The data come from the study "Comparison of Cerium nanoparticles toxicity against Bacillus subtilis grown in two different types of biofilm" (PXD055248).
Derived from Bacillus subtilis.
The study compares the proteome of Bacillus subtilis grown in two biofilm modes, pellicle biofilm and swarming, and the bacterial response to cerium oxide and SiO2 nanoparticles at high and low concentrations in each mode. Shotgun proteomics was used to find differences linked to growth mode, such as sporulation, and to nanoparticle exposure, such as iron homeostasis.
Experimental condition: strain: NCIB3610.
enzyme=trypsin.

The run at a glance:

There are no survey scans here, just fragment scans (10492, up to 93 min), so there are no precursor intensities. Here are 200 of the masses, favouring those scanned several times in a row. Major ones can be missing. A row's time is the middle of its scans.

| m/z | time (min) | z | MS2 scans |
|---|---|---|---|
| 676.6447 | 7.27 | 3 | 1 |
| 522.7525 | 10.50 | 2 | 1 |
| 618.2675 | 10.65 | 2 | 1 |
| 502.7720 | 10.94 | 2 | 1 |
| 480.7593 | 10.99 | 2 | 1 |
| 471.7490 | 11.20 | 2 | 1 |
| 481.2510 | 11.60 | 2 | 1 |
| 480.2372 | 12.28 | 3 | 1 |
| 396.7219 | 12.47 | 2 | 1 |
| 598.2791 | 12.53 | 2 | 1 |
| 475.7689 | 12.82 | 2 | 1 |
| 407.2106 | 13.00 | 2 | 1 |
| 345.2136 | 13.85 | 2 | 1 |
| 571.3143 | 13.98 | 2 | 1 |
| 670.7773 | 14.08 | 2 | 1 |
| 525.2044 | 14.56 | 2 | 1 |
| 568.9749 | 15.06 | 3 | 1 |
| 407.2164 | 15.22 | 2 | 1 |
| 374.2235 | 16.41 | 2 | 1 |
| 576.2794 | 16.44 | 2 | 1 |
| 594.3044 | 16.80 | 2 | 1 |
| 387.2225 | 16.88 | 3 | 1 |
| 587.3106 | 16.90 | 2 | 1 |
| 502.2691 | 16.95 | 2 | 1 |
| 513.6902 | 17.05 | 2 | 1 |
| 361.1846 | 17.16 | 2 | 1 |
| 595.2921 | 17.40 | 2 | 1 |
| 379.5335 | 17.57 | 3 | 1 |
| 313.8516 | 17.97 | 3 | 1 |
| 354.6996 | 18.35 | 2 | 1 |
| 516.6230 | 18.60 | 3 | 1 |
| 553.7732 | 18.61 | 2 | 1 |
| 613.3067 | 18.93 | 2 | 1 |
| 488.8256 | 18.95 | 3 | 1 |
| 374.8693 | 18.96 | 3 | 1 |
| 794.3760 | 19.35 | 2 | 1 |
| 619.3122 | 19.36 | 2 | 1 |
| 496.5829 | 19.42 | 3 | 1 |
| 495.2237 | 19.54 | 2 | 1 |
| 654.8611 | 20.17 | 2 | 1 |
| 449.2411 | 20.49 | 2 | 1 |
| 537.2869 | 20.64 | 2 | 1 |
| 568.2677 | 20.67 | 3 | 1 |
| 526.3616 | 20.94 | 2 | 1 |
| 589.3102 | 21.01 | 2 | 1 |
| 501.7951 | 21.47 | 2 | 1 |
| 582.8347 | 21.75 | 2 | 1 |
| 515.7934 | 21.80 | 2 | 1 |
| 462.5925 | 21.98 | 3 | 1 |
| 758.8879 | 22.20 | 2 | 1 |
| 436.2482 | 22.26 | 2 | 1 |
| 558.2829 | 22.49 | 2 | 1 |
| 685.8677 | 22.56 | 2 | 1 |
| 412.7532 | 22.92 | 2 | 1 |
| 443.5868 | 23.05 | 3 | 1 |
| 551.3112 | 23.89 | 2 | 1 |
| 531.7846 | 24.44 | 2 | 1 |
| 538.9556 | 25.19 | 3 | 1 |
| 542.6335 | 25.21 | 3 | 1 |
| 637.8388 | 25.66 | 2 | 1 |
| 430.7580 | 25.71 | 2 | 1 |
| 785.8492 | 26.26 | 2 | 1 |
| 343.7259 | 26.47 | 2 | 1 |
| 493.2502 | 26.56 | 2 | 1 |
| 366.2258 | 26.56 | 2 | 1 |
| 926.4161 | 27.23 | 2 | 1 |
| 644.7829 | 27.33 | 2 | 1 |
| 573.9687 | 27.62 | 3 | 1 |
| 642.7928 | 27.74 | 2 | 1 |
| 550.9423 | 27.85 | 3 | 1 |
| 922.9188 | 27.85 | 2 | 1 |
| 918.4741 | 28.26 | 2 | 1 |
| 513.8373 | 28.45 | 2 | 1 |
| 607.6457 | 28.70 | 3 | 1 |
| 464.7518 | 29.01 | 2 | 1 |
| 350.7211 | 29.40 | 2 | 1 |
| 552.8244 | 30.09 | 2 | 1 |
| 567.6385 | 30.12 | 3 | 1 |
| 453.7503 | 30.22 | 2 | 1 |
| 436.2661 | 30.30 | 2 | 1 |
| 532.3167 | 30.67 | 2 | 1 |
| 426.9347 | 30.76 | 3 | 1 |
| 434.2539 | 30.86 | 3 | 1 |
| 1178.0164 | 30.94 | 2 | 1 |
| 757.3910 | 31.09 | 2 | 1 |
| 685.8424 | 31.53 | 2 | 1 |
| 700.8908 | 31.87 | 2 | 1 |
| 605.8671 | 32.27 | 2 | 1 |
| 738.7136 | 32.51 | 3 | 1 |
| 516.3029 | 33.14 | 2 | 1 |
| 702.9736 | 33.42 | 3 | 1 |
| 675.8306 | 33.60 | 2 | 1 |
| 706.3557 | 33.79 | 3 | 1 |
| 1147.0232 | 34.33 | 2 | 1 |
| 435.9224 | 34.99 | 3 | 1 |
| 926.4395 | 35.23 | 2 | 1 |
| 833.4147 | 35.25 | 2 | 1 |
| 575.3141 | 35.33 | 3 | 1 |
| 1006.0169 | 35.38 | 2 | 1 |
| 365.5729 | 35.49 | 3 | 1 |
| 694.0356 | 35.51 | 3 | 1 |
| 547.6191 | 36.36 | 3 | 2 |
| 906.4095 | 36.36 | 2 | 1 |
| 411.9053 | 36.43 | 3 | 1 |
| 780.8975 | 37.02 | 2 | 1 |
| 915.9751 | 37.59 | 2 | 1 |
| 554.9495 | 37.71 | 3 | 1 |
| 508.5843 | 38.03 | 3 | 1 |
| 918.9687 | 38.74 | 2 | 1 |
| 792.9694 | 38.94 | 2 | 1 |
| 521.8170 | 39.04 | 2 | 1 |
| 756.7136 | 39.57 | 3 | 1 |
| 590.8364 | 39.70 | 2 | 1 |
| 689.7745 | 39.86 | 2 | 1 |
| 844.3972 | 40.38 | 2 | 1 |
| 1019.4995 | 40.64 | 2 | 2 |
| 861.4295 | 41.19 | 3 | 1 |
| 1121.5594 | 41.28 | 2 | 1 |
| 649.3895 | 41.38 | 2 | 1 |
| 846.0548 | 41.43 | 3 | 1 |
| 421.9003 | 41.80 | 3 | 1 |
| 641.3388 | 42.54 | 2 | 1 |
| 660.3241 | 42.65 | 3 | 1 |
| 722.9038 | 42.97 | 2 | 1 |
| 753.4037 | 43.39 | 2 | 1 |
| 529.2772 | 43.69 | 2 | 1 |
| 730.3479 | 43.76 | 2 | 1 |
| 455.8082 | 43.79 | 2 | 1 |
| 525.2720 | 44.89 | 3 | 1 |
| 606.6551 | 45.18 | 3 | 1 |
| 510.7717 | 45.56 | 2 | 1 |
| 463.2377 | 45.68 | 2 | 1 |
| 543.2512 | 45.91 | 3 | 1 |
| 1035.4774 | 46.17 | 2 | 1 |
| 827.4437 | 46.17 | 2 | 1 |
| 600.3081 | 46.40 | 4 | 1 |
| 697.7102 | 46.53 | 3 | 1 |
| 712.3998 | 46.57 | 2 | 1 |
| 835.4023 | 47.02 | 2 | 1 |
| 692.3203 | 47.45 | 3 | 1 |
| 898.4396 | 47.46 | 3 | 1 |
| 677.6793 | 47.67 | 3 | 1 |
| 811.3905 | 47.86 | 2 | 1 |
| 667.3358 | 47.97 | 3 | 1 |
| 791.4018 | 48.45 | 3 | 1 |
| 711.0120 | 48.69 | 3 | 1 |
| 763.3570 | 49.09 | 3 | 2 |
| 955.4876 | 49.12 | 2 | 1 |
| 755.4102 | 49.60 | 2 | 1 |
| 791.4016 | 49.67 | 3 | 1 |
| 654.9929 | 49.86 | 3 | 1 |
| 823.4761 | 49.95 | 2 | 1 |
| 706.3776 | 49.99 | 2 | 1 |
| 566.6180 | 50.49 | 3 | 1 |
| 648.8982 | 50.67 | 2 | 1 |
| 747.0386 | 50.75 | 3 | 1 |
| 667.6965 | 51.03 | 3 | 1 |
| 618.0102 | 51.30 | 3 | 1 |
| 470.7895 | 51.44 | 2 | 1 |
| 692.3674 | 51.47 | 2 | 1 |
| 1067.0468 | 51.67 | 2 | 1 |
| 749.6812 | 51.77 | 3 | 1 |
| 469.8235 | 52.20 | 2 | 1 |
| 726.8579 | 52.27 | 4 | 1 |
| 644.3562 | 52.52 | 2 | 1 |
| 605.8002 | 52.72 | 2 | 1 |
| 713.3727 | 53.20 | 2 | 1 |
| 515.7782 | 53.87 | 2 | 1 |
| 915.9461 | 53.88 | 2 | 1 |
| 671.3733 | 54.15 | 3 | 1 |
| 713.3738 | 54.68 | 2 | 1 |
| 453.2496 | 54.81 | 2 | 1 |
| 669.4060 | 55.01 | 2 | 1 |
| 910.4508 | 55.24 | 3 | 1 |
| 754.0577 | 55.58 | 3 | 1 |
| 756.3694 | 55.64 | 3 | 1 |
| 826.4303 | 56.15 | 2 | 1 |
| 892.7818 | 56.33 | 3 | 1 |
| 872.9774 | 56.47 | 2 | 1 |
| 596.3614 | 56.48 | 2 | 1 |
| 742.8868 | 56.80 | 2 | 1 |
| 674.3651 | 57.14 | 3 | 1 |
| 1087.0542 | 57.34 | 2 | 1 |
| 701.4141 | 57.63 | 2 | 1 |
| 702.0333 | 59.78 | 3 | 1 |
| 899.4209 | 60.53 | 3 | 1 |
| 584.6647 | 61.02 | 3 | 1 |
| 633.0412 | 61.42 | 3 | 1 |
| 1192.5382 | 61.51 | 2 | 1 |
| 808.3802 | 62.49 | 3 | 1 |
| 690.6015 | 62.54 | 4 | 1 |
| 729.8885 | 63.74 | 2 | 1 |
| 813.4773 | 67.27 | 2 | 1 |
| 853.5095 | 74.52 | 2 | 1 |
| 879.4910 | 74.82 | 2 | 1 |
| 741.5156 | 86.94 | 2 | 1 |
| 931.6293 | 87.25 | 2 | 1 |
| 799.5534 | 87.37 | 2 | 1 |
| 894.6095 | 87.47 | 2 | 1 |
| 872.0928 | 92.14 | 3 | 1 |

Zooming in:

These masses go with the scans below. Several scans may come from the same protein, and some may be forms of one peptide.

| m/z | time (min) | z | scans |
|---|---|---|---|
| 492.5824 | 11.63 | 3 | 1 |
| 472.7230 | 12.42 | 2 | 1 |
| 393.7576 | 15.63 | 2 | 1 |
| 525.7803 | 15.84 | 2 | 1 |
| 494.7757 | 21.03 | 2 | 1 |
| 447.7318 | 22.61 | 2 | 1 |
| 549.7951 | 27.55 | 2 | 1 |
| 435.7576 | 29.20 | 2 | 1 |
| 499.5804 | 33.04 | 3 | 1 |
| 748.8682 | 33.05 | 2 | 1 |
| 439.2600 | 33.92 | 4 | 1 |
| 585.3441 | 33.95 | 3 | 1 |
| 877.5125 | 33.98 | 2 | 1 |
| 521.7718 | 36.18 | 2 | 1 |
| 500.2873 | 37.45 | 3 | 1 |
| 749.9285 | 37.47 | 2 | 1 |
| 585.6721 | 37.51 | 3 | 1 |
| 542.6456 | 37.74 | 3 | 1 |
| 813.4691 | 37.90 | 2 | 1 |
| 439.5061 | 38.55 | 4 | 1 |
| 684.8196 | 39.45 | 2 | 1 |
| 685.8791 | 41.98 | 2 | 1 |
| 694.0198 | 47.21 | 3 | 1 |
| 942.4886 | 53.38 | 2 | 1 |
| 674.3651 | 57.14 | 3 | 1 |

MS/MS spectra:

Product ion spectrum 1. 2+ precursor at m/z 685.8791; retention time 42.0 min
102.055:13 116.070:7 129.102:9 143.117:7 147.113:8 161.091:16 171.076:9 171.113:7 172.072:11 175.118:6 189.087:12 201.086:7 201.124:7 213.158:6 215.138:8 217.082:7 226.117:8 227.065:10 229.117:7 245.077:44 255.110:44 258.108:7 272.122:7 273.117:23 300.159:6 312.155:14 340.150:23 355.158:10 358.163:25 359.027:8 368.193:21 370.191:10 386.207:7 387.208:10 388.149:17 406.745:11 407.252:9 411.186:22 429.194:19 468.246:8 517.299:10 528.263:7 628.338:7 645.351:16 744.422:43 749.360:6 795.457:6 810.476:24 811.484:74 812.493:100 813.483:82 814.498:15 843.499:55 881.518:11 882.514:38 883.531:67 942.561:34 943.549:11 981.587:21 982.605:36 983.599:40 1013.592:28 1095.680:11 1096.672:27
Fragment assignments: y1 +K (147.11), y4 +EQL (517.30), y5 +Q (645.35), y6 +V (744.42), y7 +V (843.50), y8 +V (942.56), y9 +A (1013.59), b2 +ED (245.08), b3 +I (358.16), b4 +A (429.19), b5 +V (528.26), y1-18 (129.10), y5-17 (628.34), b2-18 (227.07), b3-18 (340.15), b4-18 (411.19), a1 (102.06), a2 (217.08)
Possible sequences:
#1 EDIAVVVQEQLK [very strong]

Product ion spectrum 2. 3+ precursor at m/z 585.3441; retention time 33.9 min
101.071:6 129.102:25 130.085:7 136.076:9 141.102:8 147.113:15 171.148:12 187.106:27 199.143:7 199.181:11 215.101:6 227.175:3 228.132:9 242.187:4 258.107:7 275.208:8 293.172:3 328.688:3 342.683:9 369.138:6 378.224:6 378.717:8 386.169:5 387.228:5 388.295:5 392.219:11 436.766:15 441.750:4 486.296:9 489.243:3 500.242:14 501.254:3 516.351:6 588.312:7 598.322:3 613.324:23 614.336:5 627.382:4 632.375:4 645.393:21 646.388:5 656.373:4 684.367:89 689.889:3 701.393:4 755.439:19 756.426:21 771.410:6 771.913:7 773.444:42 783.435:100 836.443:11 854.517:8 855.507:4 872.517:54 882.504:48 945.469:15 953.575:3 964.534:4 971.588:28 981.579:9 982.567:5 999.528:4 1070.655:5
Fragment assignments: y1 +K (147.11), y2 +K (275.21), y3 +L (388.30), y4 +Q (516.35), y5 +E (645.39), y6 +Q (773.44), y6^2+ (387.23), y7 +V (872.52), y7^2+ (436.77), y8 +V (971.59), y8^2+ (486.30), y9 +V (1070.66), b4 (500.24), b5 +I (613.32), b6 +A (684.37), b6^2+ (342.68), b7 +V (783.44), b7^2+ (392.22), b8 +V (882.50), b8^2+ (441.75), b9 +V (981.58), y1-18 (129.10), y1-17 (130.09), y5-18 (627.38), y6-18 (755.44), y6-17 (756.43), y6-18^2+ (378.22), y6-17^2+ (378.72), y7-18 (854.52), y8-18 (953.58), b9-17 (964.53), a6 (656.37), int VV-28 (171.15), int VV (199.14), int VQ (228.13), int LK (242.19), int QE (258.11), int QEQ (386.17), immonium Q (101.07)
Possible sequences:
#1 VREDIAVVVQEQLKK [very strong]

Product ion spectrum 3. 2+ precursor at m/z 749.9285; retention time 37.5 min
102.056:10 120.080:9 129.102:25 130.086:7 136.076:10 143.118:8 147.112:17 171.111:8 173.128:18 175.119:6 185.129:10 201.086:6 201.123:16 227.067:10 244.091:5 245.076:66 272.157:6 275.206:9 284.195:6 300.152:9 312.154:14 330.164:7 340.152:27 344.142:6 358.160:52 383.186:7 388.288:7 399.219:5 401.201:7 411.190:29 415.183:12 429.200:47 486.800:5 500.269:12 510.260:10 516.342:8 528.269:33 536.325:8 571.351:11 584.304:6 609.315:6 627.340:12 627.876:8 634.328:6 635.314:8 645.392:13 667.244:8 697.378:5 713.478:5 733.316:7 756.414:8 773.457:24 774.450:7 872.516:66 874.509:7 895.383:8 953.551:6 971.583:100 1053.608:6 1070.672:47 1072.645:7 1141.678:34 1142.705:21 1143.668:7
Against scan 1, this peptide measures about 128.10 Da heavier. The peaks in common include that scan's b2, b3, b4, b5 and y1. Shifted by that mass: that scan's y4 to 645.39 (y5 here), y5 to 773.46 (y6 here), y6 to 872.52 (y7 here), y7 to 971.58 (y8 here), y8 to 1070.67 (y9 here).
Fragment assignments: y1 +K (147.11), y2 +K (275.21), y3 +L (388.29), y4 +Q (516.34), y5 +E (645.39), y6 +Q (773.46), y7 +V (872.52), y8 +V (971.58), y9 +V (1070.67), y10 +A (1141.68), y10^2+ (571.35), b2 +ED (245.08), b3 +I (358.16), b4 +A (429.20), b5 +V (528.27), b6 +V (627.34), y1-18 (129.10), y1-17 (130.09), y6-17 (756.41), b2-18 (227.07), b3-18 (340.15), b4-18 (411.19), b5-18 (510.26), b6-18 (609.32), a1 (102.06), a3 (330.16), a4 (401.20), a5 (500.27), int AV-28 (143.12), int AV (171.11), int IA (185.13), int IAV (284.20)
Possible sequences:
#1 EDIAVVVQEQLKK [very strong]

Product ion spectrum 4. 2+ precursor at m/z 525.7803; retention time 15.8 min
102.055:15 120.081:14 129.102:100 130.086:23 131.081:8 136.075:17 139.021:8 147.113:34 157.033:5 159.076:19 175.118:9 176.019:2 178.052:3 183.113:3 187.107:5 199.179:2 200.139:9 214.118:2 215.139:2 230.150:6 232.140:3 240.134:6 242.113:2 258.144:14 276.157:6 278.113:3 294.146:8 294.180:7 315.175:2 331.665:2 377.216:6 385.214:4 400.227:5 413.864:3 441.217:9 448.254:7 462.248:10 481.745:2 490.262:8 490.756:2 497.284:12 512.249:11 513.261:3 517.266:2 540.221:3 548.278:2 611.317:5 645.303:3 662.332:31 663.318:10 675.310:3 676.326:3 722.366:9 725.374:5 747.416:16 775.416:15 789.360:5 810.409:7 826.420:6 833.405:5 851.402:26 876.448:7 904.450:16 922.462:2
Fragment assignments: y1 +K (147.11), y2 +E (276.16), b3 +RDL (385.21), b4 +Y (548.28), b5 +N (662.33), b5^2+ (331.67), b6 +I (775.42), b7 +E (904.45), y1-18 (129.10), y1-17 (130.09), y2-18 (258.14), y7-18 (876.45), b5-17 (645.30), a6 (747.42), precursor-17^2+ (517.27), immonium E (102.06), immonium Y (136.08)
Possible sequences:
#1 RDLYNIEK [strong]

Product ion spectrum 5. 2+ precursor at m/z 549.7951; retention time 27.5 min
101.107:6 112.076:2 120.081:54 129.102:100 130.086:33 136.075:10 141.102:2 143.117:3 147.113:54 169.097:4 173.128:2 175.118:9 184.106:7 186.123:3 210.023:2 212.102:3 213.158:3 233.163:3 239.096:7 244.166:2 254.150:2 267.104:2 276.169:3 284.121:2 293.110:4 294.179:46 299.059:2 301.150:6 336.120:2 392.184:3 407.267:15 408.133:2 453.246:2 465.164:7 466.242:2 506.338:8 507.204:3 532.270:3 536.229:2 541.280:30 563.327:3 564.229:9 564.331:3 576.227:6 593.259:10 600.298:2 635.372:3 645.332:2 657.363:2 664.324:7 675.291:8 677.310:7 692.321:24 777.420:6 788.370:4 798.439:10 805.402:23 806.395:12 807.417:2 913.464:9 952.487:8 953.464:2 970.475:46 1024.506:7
Fragment assignments: y1 +K (147.11), y2 +F (294.18), y3 +L (407.27), y4 +V (506.34), y5 +E (635.37), y6 +Y (798.44), y7 +D (913.46), y8 +G (970.48), b2 +KG (186.12), b3 +D (301.15), b5 +YE (593.26), b6 +V (692.32), b7 +L (805.40), b8 +F (952.49), y1-18 (129.10), y1-17 (130.09), y2-18 (276.17), y8-17 (953.46), b2-17 (169.10), b3-17 (284.12), b5-17 (576.23), b6-17 (675.29), b7-17 (788.37), a1 (101.11), a6 (664.32), precursor-17^2+ (541.28), int VL (213.16), int YE (293.11), int GDY (336.12), int DYEV (507.20), immonium F (120.08), immonium Y (136.08)
Possible sequences:
#1 KGDYEVLFK [very strong]

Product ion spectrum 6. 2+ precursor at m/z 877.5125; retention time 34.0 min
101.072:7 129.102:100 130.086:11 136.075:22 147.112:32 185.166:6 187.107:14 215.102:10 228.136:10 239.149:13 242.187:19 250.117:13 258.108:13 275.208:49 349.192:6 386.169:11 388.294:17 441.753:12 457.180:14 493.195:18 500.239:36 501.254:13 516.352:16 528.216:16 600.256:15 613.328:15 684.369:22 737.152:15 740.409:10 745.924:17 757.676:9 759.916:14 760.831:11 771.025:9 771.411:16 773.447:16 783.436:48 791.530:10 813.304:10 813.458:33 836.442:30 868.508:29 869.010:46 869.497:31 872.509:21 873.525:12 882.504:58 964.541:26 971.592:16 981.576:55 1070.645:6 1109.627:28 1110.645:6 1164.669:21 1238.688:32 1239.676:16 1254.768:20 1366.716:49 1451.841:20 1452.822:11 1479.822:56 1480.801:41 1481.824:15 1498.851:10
The same neutral mass as scan 2, in a different charge state and at about the same time. Shared peaks include scan 2's y1, y2, y3, y4, y6, y7, y8 and y9.
Fragment assignments: y1 +K (147.11), y2 +K (275.21), y3 +L (388.29), y4 +Q (516.35), y6 +QE (773.45), y7 +V (872.51), y8 +V (971.59), y9 +V (1070.65), y11 +IA (1254.77), y13 +ED (1498.85), b4 (500.24), b5 +I (613.33), b6 +A (684.37), b7 +V (783.44), b8 +V (882.50), b8^2+ (441.75), b9 +V (981.58), b10 +Q (1109.63), b11 +E (1238.69), b12 +Q (1366.72), b13 +L (1479.82), b13^2+ (740.41), y1-18 (129.10), y1-17 (130.09), y13-17 (1481.82), b2-17 (239.15), b9-17 (964.54), precursor-18^2+ (868.51), precursor-17^2+ (869.01), int VQ (228.14), int LK (242.19), int QE (258.11), int QEQ (386.17), immonium Q (101.07)
Possible sequences:
#1 VREDIAVVVQEQLKK [very strong]

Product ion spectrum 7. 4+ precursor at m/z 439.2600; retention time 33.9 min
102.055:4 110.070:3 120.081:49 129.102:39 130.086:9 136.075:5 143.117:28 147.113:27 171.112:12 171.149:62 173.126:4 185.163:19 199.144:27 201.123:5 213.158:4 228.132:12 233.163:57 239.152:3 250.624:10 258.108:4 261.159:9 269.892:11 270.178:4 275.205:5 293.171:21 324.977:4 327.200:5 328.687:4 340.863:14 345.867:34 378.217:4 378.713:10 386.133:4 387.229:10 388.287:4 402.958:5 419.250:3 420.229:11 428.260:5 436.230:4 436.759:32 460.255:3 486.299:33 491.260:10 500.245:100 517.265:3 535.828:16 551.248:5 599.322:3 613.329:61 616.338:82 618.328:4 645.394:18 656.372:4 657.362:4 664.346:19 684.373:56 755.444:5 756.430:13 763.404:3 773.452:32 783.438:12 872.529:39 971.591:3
The same neutral mass as scan 2, at another charge and at about the same time. Shared peaks include that scan's y3, y5, y6, y6^2+, y7, y7^2+, y8 and y8^2+.
Fragment assignments: y1 +K (147.11), y2 +K (275.21), y3 +L (388.29), y5 +EQ (645.39), y6 +Q (773.45), y6^2+ (387.23), y7 +V (872.53), y7^2+ (436.76), y8 +V (971.59), y8^2+ (486.30), y9^2+ +V (535.83), b4 (500.25), b4^2+ (250.62), b5 +I (613.33), b6 +A (684.37), b7 +V (783.44), y1-18 (129.10), y1-17 (130.09), y6-18 (755.44), y6-17 (756.43), y6-18^2+ (378.22), y6-17^2+ (378.71), b2-17 (239.15), b2-17^2+ (120.08), a6 (656.37), int AV-28 (143.12), int AV (171.11), int VV-28 (171.15), int VV (199.14), int VQ (228.13), int QE (258.11), int VVQ (327.20), immonium E (102.06)
Possible sequences:
#1 VREDIAVVVQEQLKK [very strong]

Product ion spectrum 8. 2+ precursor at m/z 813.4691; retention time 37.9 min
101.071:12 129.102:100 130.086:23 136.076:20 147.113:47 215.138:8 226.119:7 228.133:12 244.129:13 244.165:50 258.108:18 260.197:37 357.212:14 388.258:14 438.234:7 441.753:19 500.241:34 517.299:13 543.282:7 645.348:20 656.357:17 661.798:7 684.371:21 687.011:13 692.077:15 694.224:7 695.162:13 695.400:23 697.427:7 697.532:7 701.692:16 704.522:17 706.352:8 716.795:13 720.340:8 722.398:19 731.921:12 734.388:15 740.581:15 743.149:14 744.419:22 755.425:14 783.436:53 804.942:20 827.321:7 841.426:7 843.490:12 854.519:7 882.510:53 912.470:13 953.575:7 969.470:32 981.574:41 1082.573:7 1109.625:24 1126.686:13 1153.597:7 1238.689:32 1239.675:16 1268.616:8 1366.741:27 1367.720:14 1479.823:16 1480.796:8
Against scan 6, the neutral mass is about 128.09 Da lighter. Recurring here: that scan's b8, b8^2+, b9, b10, b11, b12, b13 and y1. Shifted by that mass: that scan's y4 to 388.26 (y3 here), y6 to 645.35 (y5 here), y7 to 744.42 (y6 here), y8 to 843.49 (y7 here), y11 to 1126.69 (y10 here).
Fragment assignments: y1 +K (147.11), y2 +L (260.20), y3 +Q (388.26), y4 +E (517.30), y5 +Q (645.35), y6 +V (744.42), y7 +V (843.49), y10 +IAV (1126.69), b4 (500.24), b6 +IA (684.37), b7 +V (783.44), b8 +V (882.51), b8^2+ (441.75), b9 +V (981.57), b10 +Q (1109.63), b11 +E (1238.69), b12 +Q (1366.74), b13 +L (1479.82), y1-18 (129.10), y1-17 (130.09), y13-17^2+ (755.43), a9 (953.58), precursor-17^2+ (804.94), int VQ (228.13), int QE (258.11), immonium Q (101.07)
Possible sequences:
#1 VREDIAVVVQEQLK [strong]

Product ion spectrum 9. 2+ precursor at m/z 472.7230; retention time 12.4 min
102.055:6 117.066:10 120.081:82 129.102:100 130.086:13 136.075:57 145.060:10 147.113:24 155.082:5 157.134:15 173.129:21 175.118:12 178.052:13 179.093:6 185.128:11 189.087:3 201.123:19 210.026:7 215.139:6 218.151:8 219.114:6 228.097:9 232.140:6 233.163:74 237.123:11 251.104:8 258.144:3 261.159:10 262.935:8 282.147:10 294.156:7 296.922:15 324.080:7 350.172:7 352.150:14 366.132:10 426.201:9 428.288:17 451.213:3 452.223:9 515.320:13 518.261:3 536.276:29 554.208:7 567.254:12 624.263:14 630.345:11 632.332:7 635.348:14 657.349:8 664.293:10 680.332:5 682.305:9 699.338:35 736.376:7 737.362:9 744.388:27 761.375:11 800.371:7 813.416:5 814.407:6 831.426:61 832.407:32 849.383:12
Fragment assignments: y1 +K (147.11), y4 +EM[Oxidation]L (536.28), y5 +Y (699.34), y5^2+ (350.17), y6 +T (800.37), b2 +GS (145.06), y1-18 (129.10), y1-17 (130.09), y4-18 (518.26), y5-17 (682.31), b3-18 (228.10), a2 (117.07), int STY (352.15), immonium E (102.06), immonium Y (136.08)
Possible sequences:
#1 GSTYEM[Oxidation]LK [very strong]
Apparently also in the isolation window: ISNDSPIAK, 2+, precursor 472.76. Ions: b2 (201.12), y2 (218.15), y4 (428.29), y5 (515.32), y6 (630.35), y7 (744.39), y8 (831.43)

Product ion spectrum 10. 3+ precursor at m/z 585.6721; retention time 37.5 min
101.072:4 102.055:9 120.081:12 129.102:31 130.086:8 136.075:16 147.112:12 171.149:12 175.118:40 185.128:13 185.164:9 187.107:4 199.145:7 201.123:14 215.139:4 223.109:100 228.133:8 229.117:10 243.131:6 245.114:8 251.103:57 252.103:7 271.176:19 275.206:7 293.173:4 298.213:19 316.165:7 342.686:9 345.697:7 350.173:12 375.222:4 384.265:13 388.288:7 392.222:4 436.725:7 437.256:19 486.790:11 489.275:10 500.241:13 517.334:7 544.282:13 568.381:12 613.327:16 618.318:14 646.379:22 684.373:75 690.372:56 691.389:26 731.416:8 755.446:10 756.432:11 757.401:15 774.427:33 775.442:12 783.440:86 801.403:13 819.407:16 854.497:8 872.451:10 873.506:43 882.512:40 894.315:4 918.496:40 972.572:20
Against scan 7, the neutral mass is about 0.98 Da heavier. Recurring here: scan 7's b4, b5, b6, b7, y1, y2 and y3. Moved by the same mass, divided by the ion's charge: scan 7's y5 to 646.38, y6 to 774.43, y7 to 873.51, y7^2+ to 437.26, y8 to 972.57.
Fragment assignments: y1 +K (147.11), y2 +K (275.21), y3 +L (388.29), y4 +Q[Deamidated] (517.33), y5 +E (646.38), y6 +Q (774.43), y7 +V (873.51), y7^2+ (437.26), y8 +V (972.57), y8^2+ (486.79), b4 (500.24), b5 +I (613.33), b6 +A (684.37), b6^2+ (342.69), b7 +V (783.44), b7^2+ (392.22), b8 +V (882.51), y1-18 (129.10), y1-17 (130.09), y6-18 (756.43), y6-17 (757.40), int VVV (298.21), immonium Q (101.07), immonium E (102.06)
Possible sequences:
#1 VREDIAVVVQEQ[Deamidated]LKK [very strong]

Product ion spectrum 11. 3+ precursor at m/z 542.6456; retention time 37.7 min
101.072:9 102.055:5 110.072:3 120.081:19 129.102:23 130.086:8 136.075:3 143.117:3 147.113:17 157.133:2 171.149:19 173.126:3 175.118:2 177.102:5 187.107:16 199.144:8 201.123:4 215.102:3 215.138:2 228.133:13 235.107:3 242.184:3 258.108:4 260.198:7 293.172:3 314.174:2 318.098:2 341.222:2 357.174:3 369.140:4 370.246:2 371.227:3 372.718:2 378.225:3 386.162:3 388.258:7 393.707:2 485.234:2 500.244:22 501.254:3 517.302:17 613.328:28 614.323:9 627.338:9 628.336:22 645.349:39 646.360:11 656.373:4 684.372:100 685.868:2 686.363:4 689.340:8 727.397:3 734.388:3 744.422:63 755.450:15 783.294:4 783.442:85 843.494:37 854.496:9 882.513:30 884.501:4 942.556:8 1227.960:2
The same neutral mass as scan 8, in a different charge state and at about the same time. The peaks in common include that scan's b8, y1, y2, y3, y4, y5, y6 and y7.
Fragment assignments: y1 +K (147.11), y2 +L (260.20), y3 +Q (388.26), y4 +E (517.30), y5 +Q (645.35), y6 +V (744.42), y6^2+ (372.72), y7 +V (843.49), y8 +V (942.56), y12^2+ (685.87), b4 (500.24), b5 +I (613.33), b6 +A (684.37), b7 +V (783.44), b8 +V (882.51), y1-18 (129.10), y1-17 (130.09), y3-18 (370.25), y3-17 (371.23), y5-18 (627.34), y5-17 (628.34), y5-18^2+ (314.17), y6-17 (727.40), b2-17^2+ (120.08), a6 (656.37), int VV-28 (171.15), int VV (199.14), int VQ (228.13), int QE (258.11), int VQE (357.17), int VQEQ (485.23), immonium Q (101.07), immonium E (102.06)
Possible sequences:
#1 VREDIAVVVQEQLK [very strong]

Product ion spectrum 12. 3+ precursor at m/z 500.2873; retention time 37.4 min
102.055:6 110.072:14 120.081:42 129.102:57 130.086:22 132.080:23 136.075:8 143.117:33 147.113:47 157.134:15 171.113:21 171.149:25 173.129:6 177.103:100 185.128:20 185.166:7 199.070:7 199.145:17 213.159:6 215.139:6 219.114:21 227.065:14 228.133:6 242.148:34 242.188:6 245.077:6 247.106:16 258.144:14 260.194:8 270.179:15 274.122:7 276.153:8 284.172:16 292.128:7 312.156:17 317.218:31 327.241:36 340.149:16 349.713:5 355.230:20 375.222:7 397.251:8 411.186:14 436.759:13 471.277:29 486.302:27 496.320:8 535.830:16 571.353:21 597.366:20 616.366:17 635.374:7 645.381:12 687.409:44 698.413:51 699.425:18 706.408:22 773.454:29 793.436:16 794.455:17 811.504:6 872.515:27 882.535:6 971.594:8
The same neutral mass as scan 3, at another charge and at about the same time. Shared peaks include scan 3's b2, y1, y5, y6, y7, y8 and y10^2+.
Fragment assignments: y1 +K (147.11), y5 (645.38), y6 +Q (773.45), y7 +V (872.52), y7^2+ (436.76), y8 +V (971.59), y8^2+ (486.30), y9^2+ +V (535.83), y10^2+ +A (571.35), b2 +ED (245.08), y1-18 (129.10), y1-17 (130.09), b2-18 (227.07), b3-18 (340.15), b4-18 (411.19), a1 (102.06)
Possible sequences:
#1 EDIAVVVQEQLKK [very strong]

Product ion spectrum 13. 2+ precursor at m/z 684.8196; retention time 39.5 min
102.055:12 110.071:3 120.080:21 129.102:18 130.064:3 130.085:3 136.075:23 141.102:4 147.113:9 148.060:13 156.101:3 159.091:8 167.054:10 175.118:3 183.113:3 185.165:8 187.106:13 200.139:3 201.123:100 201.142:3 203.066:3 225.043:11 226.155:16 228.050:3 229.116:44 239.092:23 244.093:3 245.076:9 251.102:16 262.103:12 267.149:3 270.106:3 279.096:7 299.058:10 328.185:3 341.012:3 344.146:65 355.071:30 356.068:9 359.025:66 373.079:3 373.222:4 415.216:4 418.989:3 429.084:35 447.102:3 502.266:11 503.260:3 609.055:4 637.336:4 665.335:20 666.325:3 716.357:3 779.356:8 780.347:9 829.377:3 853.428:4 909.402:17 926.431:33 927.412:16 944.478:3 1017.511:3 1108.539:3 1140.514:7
Fragment assignments: y1 +E (148.06), y2 +N (262.10), y6 (829.38), y7 +P (926.43), y9 +DV (1140.51), b2 +DI (229.12), b3 +D (344.15), b8 (944.48), y2-18 (244.09), y2-17 (245.08), y7-17 (909.40), a2 (201.12), int PK (226.16), int IDV (328.19), int PKF (373.22), int PKFE (502.27), immonium E (102.06), immonium F (120.08), immonium Y (136.08)
Possible sequences:
#1 DIDVPKFEYNE [very strong]

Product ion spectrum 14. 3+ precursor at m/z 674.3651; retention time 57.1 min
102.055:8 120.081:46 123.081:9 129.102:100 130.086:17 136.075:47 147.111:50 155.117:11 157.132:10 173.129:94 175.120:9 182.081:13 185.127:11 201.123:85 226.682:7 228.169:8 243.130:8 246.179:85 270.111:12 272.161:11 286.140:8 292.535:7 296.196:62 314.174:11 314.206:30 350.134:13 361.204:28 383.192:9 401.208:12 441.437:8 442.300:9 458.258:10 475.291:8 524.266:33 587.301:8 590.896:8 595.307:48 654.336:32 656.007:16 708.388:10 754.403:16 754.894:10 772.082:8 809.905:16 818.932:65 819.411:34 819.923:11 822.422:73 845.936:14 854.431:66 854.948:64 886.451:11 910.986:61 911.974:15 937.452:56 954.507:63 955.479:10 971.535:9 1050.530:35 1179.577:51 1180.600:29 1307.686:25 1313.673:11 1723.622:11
Fragment assignments: y1 +K (147.11), y2 +V (246.18), y3 +D (361.20), y4 +Y (524.27), y5 +A (595.31), y6 +L (708.39), y8 +GG (822.42), y9 +D (937.45), y10 +L (1050.53), y11 +E (1179.58), y12 +K (1307.69), y12^2+ (654.34), y14^2+ +SI (754.40), y15^2+ +E (818.93), y16^2+ +A (854.43), y17^2+ +L (910.99), y18^2+ +S (954.51), b2 +LS (201.12), b3 +L (314.21), b9 (971.54), b13 (1313.67), y1-18 (129.10), y1-17 (130.09), y2-18 (228.17), y15-18^2+ (809.91), y16-17^2+ (845.94), b3-18 (296.20), a2 (173.13), int LA-28 (157.13), int LA (185.13), int EL (243.13), int ESIK (458.26), immonium E (102.06), immonium Y (136.08)
Possible sequences:
#1 LSLAESIKELDGGLAYDVK [very strong]

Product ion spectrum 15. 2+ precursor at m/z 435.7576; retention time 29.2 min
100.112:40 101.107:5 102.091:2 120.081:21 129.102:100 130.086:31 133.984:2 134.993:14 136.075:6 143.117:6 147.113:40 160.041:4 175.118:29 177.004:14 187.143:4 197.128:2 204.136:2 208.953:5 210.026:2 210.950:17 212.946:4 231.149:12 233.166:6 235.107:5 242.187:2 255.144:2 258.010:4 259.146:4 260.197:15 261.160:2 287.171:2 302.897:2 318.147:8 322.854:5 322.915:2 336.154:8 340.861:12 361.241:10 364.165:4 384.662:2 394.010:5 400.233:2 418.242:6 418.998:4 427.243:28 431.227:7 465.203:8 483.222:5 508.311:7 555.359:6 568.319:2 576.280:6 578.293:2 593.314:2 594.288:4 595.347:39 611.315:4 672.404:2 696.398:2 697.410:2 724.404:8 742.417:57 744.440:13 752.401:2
Fragment assignments: y1 +K (147.11), y2 +L (260.20), y3 +T (361.24), y4 +F (508.31), y5 +S (595.35), y6 +F (742.42), b5 (611.32), b6 +L (724.40), y1-18 (129.10), y1-17 (130.09), y2-18 (242.19), b2-17 (259.15), b5-18 (593.31), b5-17 (594.29), a1 (101.11), precursor-17^2+ (427.24), int FS (235.11), int SFT-18 (318.15), int SFT (336.15), int FSFT (483.22), immonium F (120.08)
Possible sequences:
#1 KFSFTLK [very strong]

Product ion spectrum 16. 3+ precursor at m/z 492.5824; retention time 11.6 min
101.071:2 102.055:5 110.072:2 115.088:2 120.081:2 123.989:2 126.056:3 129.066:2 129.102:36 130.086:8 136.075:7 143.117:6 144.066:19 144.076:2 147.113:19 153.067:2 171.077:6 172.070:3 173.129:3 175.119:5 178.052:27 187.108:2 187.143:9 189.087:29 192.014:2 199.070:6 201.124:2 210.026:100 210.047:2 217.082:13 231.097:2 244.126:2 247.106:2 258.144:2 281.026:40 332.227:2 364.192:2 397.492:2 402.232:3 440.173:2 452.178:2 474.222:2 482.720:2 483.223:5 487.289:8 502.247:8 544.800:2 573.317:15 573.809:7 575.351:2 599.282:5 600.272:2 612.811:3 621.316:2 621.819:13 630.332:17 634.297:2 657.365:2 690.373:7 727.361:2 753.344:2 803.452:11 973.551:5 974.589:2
Fragment assignments: y1 +K (147.11), y3 +GK (332.23), y5 +KD (575.35), y6 +D (690.37), y7 +L (803.45), y7^2+ (402.23), y9 +GI (973.55), y9^2+ (487.29), y10^2+ +D (544.80), y11^2+ +G (573.32), y12^2+ +N (630.33), b2 +DT (217.08), y1-18 (129.10), y1-17 (130.09), y12-18^2+ (621.32), y12-17^2+ (621.82), b2-18 (199.07), a2 (189.09)
Possible sequences:
#1 DTNGDGILDKDGKK [very strong]

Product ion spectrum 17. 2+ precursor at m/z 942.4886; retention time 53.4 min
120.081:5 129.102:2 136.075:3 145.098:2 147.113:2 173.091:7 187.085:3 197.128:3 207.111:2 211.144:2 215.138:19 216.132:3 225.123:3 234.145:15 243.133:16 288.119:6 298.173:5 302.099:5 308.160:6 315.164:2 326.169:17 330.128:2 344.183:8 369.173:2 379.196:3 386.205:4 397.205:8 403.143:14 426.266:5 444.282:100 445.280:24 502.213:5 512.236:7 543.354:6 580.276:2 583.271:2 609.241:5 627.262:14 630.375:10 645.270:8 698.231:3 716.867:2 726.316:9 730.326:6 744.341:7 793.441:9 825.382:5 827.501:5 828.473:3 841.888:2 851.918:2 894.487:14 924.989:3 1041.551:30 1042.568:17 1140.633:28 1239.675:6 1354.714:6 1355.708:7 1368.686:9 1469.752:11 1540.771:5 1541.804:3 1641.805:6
Fragment assignments: y1 +K (147.11), y2 +S (234.15), y4 +PL (444.28), y5 +V (543.35), y6 +S (630.38), y7 +Y (793.44), y8 +T (894.49), y9 +F (1041.55), y10 +V (1140.63), y11 +V (1239.68), y12 +D (1354.71), y13 +D (1469.75), y14 +A (1540.77), y15 +T (1641.81), b2 +EL (243.13), b3 +T (344.18), b6 +ADD (645.27), b7 +V (744.34), y1-18 (129.10), y2-18 (216.13), y4-18 (426.27), b2-18 (225.12), b3-18 (326.17), b4-18 (397.21), b5-18 (512.24), b6-18 (627.26), b7-18 (726.32), b8-18 (825.38), a2 (215.14), int TA-28 (145.10), int TA (173.09), int VP (197.13), int PL (211.14), int TAD (288.12), int PLS (298.17), int ADD (302.10), int DDV (330.13), int TADD (403.14), immonium F (120.08), immonium Y (136.08), y12 13C (1355.71)
Possible sequences:
#1 ELTADDVVFTYSVPLSK [very strong]

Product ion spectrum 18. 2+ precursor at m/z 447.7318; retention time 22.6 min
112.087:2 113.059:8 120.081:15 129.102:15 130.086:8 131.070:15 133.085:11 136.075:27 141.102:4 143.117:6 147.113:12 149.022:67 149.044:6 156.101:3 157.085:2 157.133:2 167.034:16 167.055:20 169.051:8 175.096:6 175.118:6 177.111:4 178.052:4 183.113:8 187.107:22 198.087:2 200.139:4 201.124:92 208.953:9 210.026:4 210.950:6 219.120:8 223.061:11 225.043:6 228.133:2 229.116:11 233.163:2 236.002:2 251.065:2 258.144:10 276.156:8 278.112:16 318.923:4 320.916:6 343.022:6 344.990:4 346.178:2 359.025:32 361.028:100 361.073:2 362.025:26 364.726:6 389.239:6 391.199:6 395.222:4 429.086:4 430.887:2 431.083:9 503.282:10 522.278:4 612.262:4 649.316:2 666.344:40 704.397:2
Relative to scan 4, the neutral mass is about 156.10 Da lighter. Recurring here: scan 4's y1 and y2. Moved by the same mass: scan 4's b3 to 229.12 (b2 here).
Fragment assignments: y1 +K (147.11), y2 +E (276.16), y3 +I (389.24), y4 +N (503.28), y5 +Y (666.34), b2 +DL (229.12), y1-18 (129.10), y1-17 (130.09), y2-18 (258.14), y5-17 (649.32), a2 (201.12), int LYN (391.20), immonium Y (136.08)
Possible sequences:
#1 DLYNIEK [strong]

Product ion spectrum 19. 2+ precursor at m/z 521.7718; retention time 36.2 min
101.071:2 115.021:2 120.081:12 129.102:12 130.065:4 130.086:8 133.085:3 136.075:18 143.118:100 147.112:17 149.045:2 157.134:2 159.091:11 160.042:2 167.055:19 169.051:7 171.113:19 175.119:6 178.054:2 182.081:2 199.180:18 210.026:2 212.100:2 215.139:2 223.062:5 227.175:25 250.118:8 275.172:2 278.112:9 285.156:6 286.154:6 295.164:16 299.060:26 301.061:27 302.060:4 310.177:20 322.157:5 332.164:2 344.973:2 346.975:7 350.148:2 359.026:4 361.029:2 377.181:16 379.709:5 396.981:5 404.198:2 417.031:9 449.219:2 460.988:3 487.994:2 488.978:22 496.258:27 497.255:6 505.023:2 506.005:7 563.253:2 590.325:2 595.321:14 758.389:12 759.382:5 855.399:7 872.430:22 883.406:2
Fragment assignments: y1 +K (147.11), y2 +Y (310.18), y3 +W (496.26), y4 +V (595.32), y5 +Y (758.39), y6 +N (872.43), b2 +GL (171.11), b3 +N (285.16), y1-18 (129.10), y1-17 (130.09), y6-17 (855.40), a2 (143.12), int NY-28 (250.12), int NY (278.11), int VW (286.15), int WY-28 (322.16), int WY (350.15), int NYV (377.18), int YVW (449.22), immonium Y (136.08), immonium W (159.09)
Possible sequences:
#1 GLNYVWYK [very strong]

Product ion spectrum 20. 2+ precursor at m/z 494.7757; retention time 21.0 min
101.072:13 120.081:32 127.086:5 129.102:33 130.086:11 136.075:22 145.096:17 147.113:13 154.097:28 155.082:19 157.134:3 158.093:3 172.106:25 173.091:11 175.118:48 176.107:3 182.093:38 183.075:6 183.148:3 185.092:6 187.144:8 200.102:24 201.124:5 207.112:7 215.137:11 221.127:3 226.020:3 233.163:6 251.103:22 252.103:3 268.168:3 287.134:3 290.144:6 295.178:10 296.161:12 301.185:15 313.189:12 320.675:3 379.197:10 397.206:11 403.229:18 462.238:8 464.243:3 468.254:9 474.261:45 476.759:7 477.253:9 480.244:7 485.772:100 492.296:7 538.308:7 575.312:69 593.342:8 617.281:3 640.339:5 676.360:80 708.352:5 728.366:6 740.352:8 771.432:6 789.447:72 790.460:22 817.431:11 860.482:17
Fragment assignments: y1 +R (175.12), y2 +D (290.14), y3 +L (403.23), y4 +A (474.26), y5 +T (575.31), y6 +T (676.36), y7 +L (789.45), y8 +A (860.48), b2 +QA (200.10), b3 +L (313.19), y1-17 (158.09), y7-18 (771.43), b2-18 (182.09), b2-17 (183.08), b3-18 (295.18), b3-17 (296.16), b4-17 (397.21), a1 (101.07), a2 (172.11), precursor-18^2+ (485.77), int TA-28 (145.10), int TA-18 (155.08), int TA (173.09), int LT-28 (187.14), int LT (215.14)
Possible sequences:
#1 QALTTALDR [very strong]

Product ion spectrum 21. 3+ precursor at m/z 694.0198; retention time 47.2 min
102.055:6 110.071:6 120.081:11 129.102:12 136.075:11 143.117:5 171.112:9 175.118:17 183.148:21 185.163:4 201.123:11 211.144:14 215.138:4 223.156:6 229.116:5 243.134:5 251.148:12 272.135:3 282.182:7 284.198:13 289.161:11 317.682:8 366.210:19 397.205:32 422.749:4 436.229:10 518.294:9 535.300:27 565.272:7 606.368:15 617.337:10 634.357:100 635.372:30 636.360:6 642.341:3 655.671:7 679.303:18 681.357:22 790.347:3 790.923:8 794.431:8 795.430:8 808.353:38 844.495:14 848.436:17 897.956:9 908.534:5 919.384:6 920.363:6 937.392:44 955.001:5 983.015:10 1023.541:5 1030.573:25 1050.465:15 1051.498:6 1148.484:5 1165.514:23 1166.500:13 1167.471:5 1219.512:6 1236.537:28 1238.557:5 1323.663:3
Fragment assignments: y1 +R (175.12), y2 +N (289.16), y3 +F (436.23), y4 +E (565.27), y5 +N (679.30), y6 +E (808.35), y7 +E (937.39), y8 +L (1050.47), y9 +D (1165.51), y10 +A (1236.54), b2 +HI (251.15), b5 +LGN (535.30), b6 +V (634.36), b6^2+ (317.68), b7^2+ +P (366.21), b8 +I (844.50), b8^2+ (422.75), b10 +AD (1030.57), y2-17 (272.14), y6-18 (790.35), y7-18 (919.38), y7-17 (920.36), y9-17 (1148.48), y10-17 (1219.51), b6-17 (617.34), a2 (223.16), a6 (606.37), int LG-28 (143.12), int LG (171.11), int PI-28 (183.15), int DL-28 (201.12), int PI (211.14), int LE-28 (215.14), int DL (229.12), int LE (243.13), int PIAD (397.21), immonium E (102.06), immonium H (110.07), immonium F (120.08)
Possible sequences:
#1 HILGNVPIADLEENEFNR [very strong]

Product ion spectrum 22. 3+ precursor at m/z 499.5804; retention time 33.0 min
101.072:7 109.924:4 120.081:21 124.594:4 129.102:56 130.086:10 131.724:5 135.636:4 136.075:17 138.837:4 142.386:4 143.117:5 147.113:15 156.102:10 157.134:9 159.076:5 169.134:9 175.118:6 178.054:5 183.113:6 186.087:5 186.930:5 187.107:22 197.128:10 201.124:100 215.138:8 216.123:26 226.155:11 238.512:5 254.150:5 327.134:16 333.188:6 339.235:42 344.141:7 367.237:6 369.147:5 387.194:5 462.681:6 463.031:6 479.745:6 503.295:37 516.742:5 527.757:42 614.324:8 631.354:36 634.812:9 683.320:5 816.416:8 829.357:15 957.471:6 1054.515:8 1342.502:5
Compared with scan 13, this peptide measures about 128.09 Da heavier. The peaks in common include that scan's b3. Shifted by that mass: scan 13's y6 to 957.47 (y7 here), y7 to 1054.52 (y8 here).
Fragment assignments: y1 +K (147.11), y6 (829.36), y7 +K (957.47), y8 +P (1054.52), y8^2+ (527.76), y10^2+ +DV (634.81), b3 +DID (344.14), y1-18 (129.10), y1-17 (130.09), a2 (201.12), immonium F (120.08), immonium Y (136.08)
Possible sequences:
#1 DIDVPKFEYNEK [very strong]

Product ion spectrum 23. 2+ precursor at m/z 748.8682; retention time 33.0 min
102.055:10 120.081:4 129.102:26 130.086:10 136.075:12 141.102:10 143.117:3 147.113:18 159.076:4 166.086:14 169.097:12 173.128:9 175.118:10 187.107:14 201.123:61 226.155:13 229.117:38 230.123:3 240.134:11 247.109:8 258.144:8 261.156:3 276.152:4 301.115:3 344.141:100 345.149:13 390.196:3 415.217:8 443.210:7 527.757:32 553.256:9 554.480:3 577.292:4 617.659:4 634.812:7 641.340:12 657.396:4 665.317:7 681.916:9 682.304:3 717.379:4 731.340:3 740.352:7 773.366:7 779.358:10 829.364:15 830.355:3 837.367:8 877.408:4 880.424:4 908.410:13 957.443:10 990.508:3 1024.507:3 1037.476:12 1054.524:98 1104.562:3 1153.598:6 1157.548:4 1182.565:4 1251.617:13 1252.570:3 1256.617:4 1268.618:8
The same neutral mass as scan 22, in a different charge state and at about the same time. The peaks in common include scan 22's b3, y1, y6, y8, y8^2+ and y10^2+.
Fragment assignments: y1 +K (147.11), y2 +E (276.15), y3 +N (390.20), y4 +Y (553.26), y5 +E (682.30), y6 +F (829.36), y7 +K (957.44), y8 +P (1054.52), y8^2+ (527.76), y9 +V (1153.60), y9^2+ (577.29), y10 +D (1268.62), y10^2+ (634.81), b2 +DI (229.12), b3 +D (344.14), b4 +V (443.21), y1-18 (129.10), y1-17 (130.09), y2-18 (258.14), y8-17 (1037.48), a2 (201.12), a4 (415.22), precursor-17^2+ (740.35), int PK (226.16), immonium E (102.06), immonium F (120.08), immonium Y (136.08)
Possible sequences:
#1 DIDVPKFEYNEK [very strong]

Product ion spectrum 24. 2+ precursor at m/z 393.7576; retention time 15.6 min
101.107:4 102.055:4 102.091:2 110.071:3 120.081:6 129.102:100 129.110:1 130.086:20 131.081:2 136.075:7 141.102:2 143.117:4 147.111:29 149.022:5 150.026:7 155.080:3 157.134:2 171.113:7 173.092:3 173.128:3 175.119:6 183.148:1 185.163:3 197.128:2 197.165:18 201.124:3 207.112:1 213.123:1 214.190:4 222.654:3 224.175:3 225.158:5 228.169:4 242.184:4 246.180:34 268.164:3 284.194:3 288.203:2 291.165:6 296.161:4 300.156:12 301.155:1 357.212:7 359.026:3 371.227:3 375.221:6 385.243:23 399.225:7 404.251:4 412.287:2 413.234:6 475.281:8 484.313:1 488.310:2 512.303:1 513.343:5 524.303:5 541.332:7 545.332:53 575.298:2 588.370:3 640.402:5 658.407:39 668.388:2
Fragment assignments: y1 +K (147.11), y2 +V (246.18), y3 +E (375.22), y4 +I (488.31), y5 +G (545.33), y6 +I (658.41), b2 +KI (242.18), b4 +GI (412.29), b5 +E (541.33), b6 +V (640.40), y1-18 (129.10), y1-17 (130.09), y2-18 (228.17), y3-18 (357.21), b2-18 (224.18), b2-17 (225.16), b5-17 (524.30), a1 (101.11), a2 (214.19), precursor-17^2+ (385.24), int IG-28 (143.12), int IG (171.11), int IGI (284.19), int GIE (300.16), int GIEV (399.23), int IGIE (413.23), immonium E (102.06)
Possible sequences:
#1 KIGIEVK [very strong]
Apparently also in the isolation window: EAIALGSK, 2+, precursor 394.73. Ions: y3 (291.17), y4 (404.25), y5 (475.28), y6 (588.37)

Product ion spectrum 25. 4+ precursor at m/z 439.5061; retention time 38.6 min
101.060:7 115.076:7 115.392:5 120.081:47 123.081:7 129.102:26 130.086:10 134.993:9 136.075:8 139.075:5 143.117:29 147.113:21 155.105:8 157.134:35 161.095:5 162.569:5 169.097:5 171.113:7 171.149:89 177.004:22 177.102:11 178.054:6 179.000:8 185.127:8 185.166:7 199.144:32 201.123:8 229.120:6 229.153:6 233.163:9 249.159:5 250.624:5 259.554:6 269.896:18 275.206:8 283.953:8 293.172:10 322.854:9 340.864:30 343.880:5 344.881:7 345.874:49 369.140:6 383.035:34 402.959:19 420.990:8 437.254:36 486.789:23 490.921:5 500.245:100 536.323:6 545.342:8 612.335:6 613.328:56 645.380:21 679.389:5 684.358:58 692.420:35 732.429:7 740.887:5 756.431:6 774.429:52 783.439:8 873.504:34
The same neutral mass as scan 10, in a different charge state. A modification may sit on another residue here, which would move the fragments between the two sites. Shared peaks include scan 10's b6, b7, y1, y2, y6, y7, y7^2+ and y8^2+.
Fragment assignments: y1 +K (147.11), y2 +K (275.21), y6 (774.43), y7 +V (873.50), y7^2+ (437.25), y8^2+ +V (486.79), y9^2+ +V (536.32), b4 (500.25), b4^2+ (250.62), b5 +I (613.33), b6 +A (684.36), b7 +V (783.44), y1-18 (129.10), y1-17 (130.09), y6-18 (756.43), b2-17^2+ (120.08), int AV-28 (143.12), int IA-28 (157.13), int AV (171.11), int VV-28 (171.15), int IA (185.13), int VV (199.14), int DI-28 (201.12), int DI (229.12)
Possible sequences:
#1 VREDIAVVVQ[Deamidated]EQLKK [strong]

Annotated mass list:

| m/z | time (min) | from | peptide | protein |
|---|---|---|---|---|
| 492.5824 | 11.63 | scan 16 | DTNGDGILDKDGKK | appA |
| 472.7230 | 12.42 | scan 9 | GSTYEM[Oxidation]LK | appA |
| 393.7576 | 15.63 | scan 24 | KIGIEVK | appA |
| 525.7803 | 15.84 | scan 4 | RDLYNIEK | appA |
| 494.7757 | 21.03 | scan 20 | QALTTALDR | appA |
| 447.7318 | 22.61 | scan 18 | DLYNIEK | appA |
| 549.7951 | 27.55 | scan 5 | KGDYEVLFK | appA |
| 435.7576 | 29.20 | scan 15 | KFSFTLK | appA |
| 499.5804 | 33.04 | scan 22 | DIDVPKFEYNEK | appA |
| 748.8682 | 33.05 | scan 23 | DIDVPKFEYNEK | appA |
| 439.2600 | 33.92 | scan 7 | VREDIAVVVQEQLKK | appA |
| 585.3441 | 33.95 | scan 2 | VREDIAVVVQEQLKK | appA |
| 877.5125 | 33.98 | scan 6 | VREDIAVVVQEQLKK | appA |
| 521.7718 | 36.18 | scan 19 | GLNYVWYK | appA |
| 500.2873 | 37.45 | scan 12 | EDIAVVVQEQLKK | appA |
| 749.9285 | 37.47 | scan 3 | EDIAVVVQEQLKK | appA |
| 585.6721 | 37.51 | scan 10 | VREDIAVVVQEQ[Deamidated]LKK | appA |
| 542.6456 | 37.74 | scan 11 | VREDIAVVVQEQLK | appA |
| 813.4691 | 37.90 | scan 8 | VREDIAVVVQEQLK | appA |
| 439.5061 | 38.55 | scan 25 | VREDIAVVVQ[Deamidated]EQLKK | appA |
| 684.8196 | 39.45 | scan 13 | DIDVPKFEYNE | appA |
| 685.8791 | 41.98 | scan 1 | EDIAVVVQEQLK | appA |
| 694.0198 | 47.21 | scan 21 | HILGNVPIADLEENEFNR | appA |
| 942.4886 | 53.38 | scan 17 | ELTADDVVFTYSVPLSK | appA |
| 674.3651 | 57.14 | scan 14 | LSLAESIKELDGGLAYDVK | appA |

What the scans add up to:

- Scans 1, 2, 3, 4, 5, 6, 7, 8, 9, 10, 11, 12, 13, 14, 15, 16, 17, 18, 19, 20, 21, 22, 23, 24 and 25: 18 peptides of Oligopeptide-binding protein AppA (appA, P42061). These scans cover residues 90-108, 120-136, 143-150, 155-163, 185-202, 308-316, 345-356, 369-388, 395-415, 462-469 and 531-538 of its 543 residues.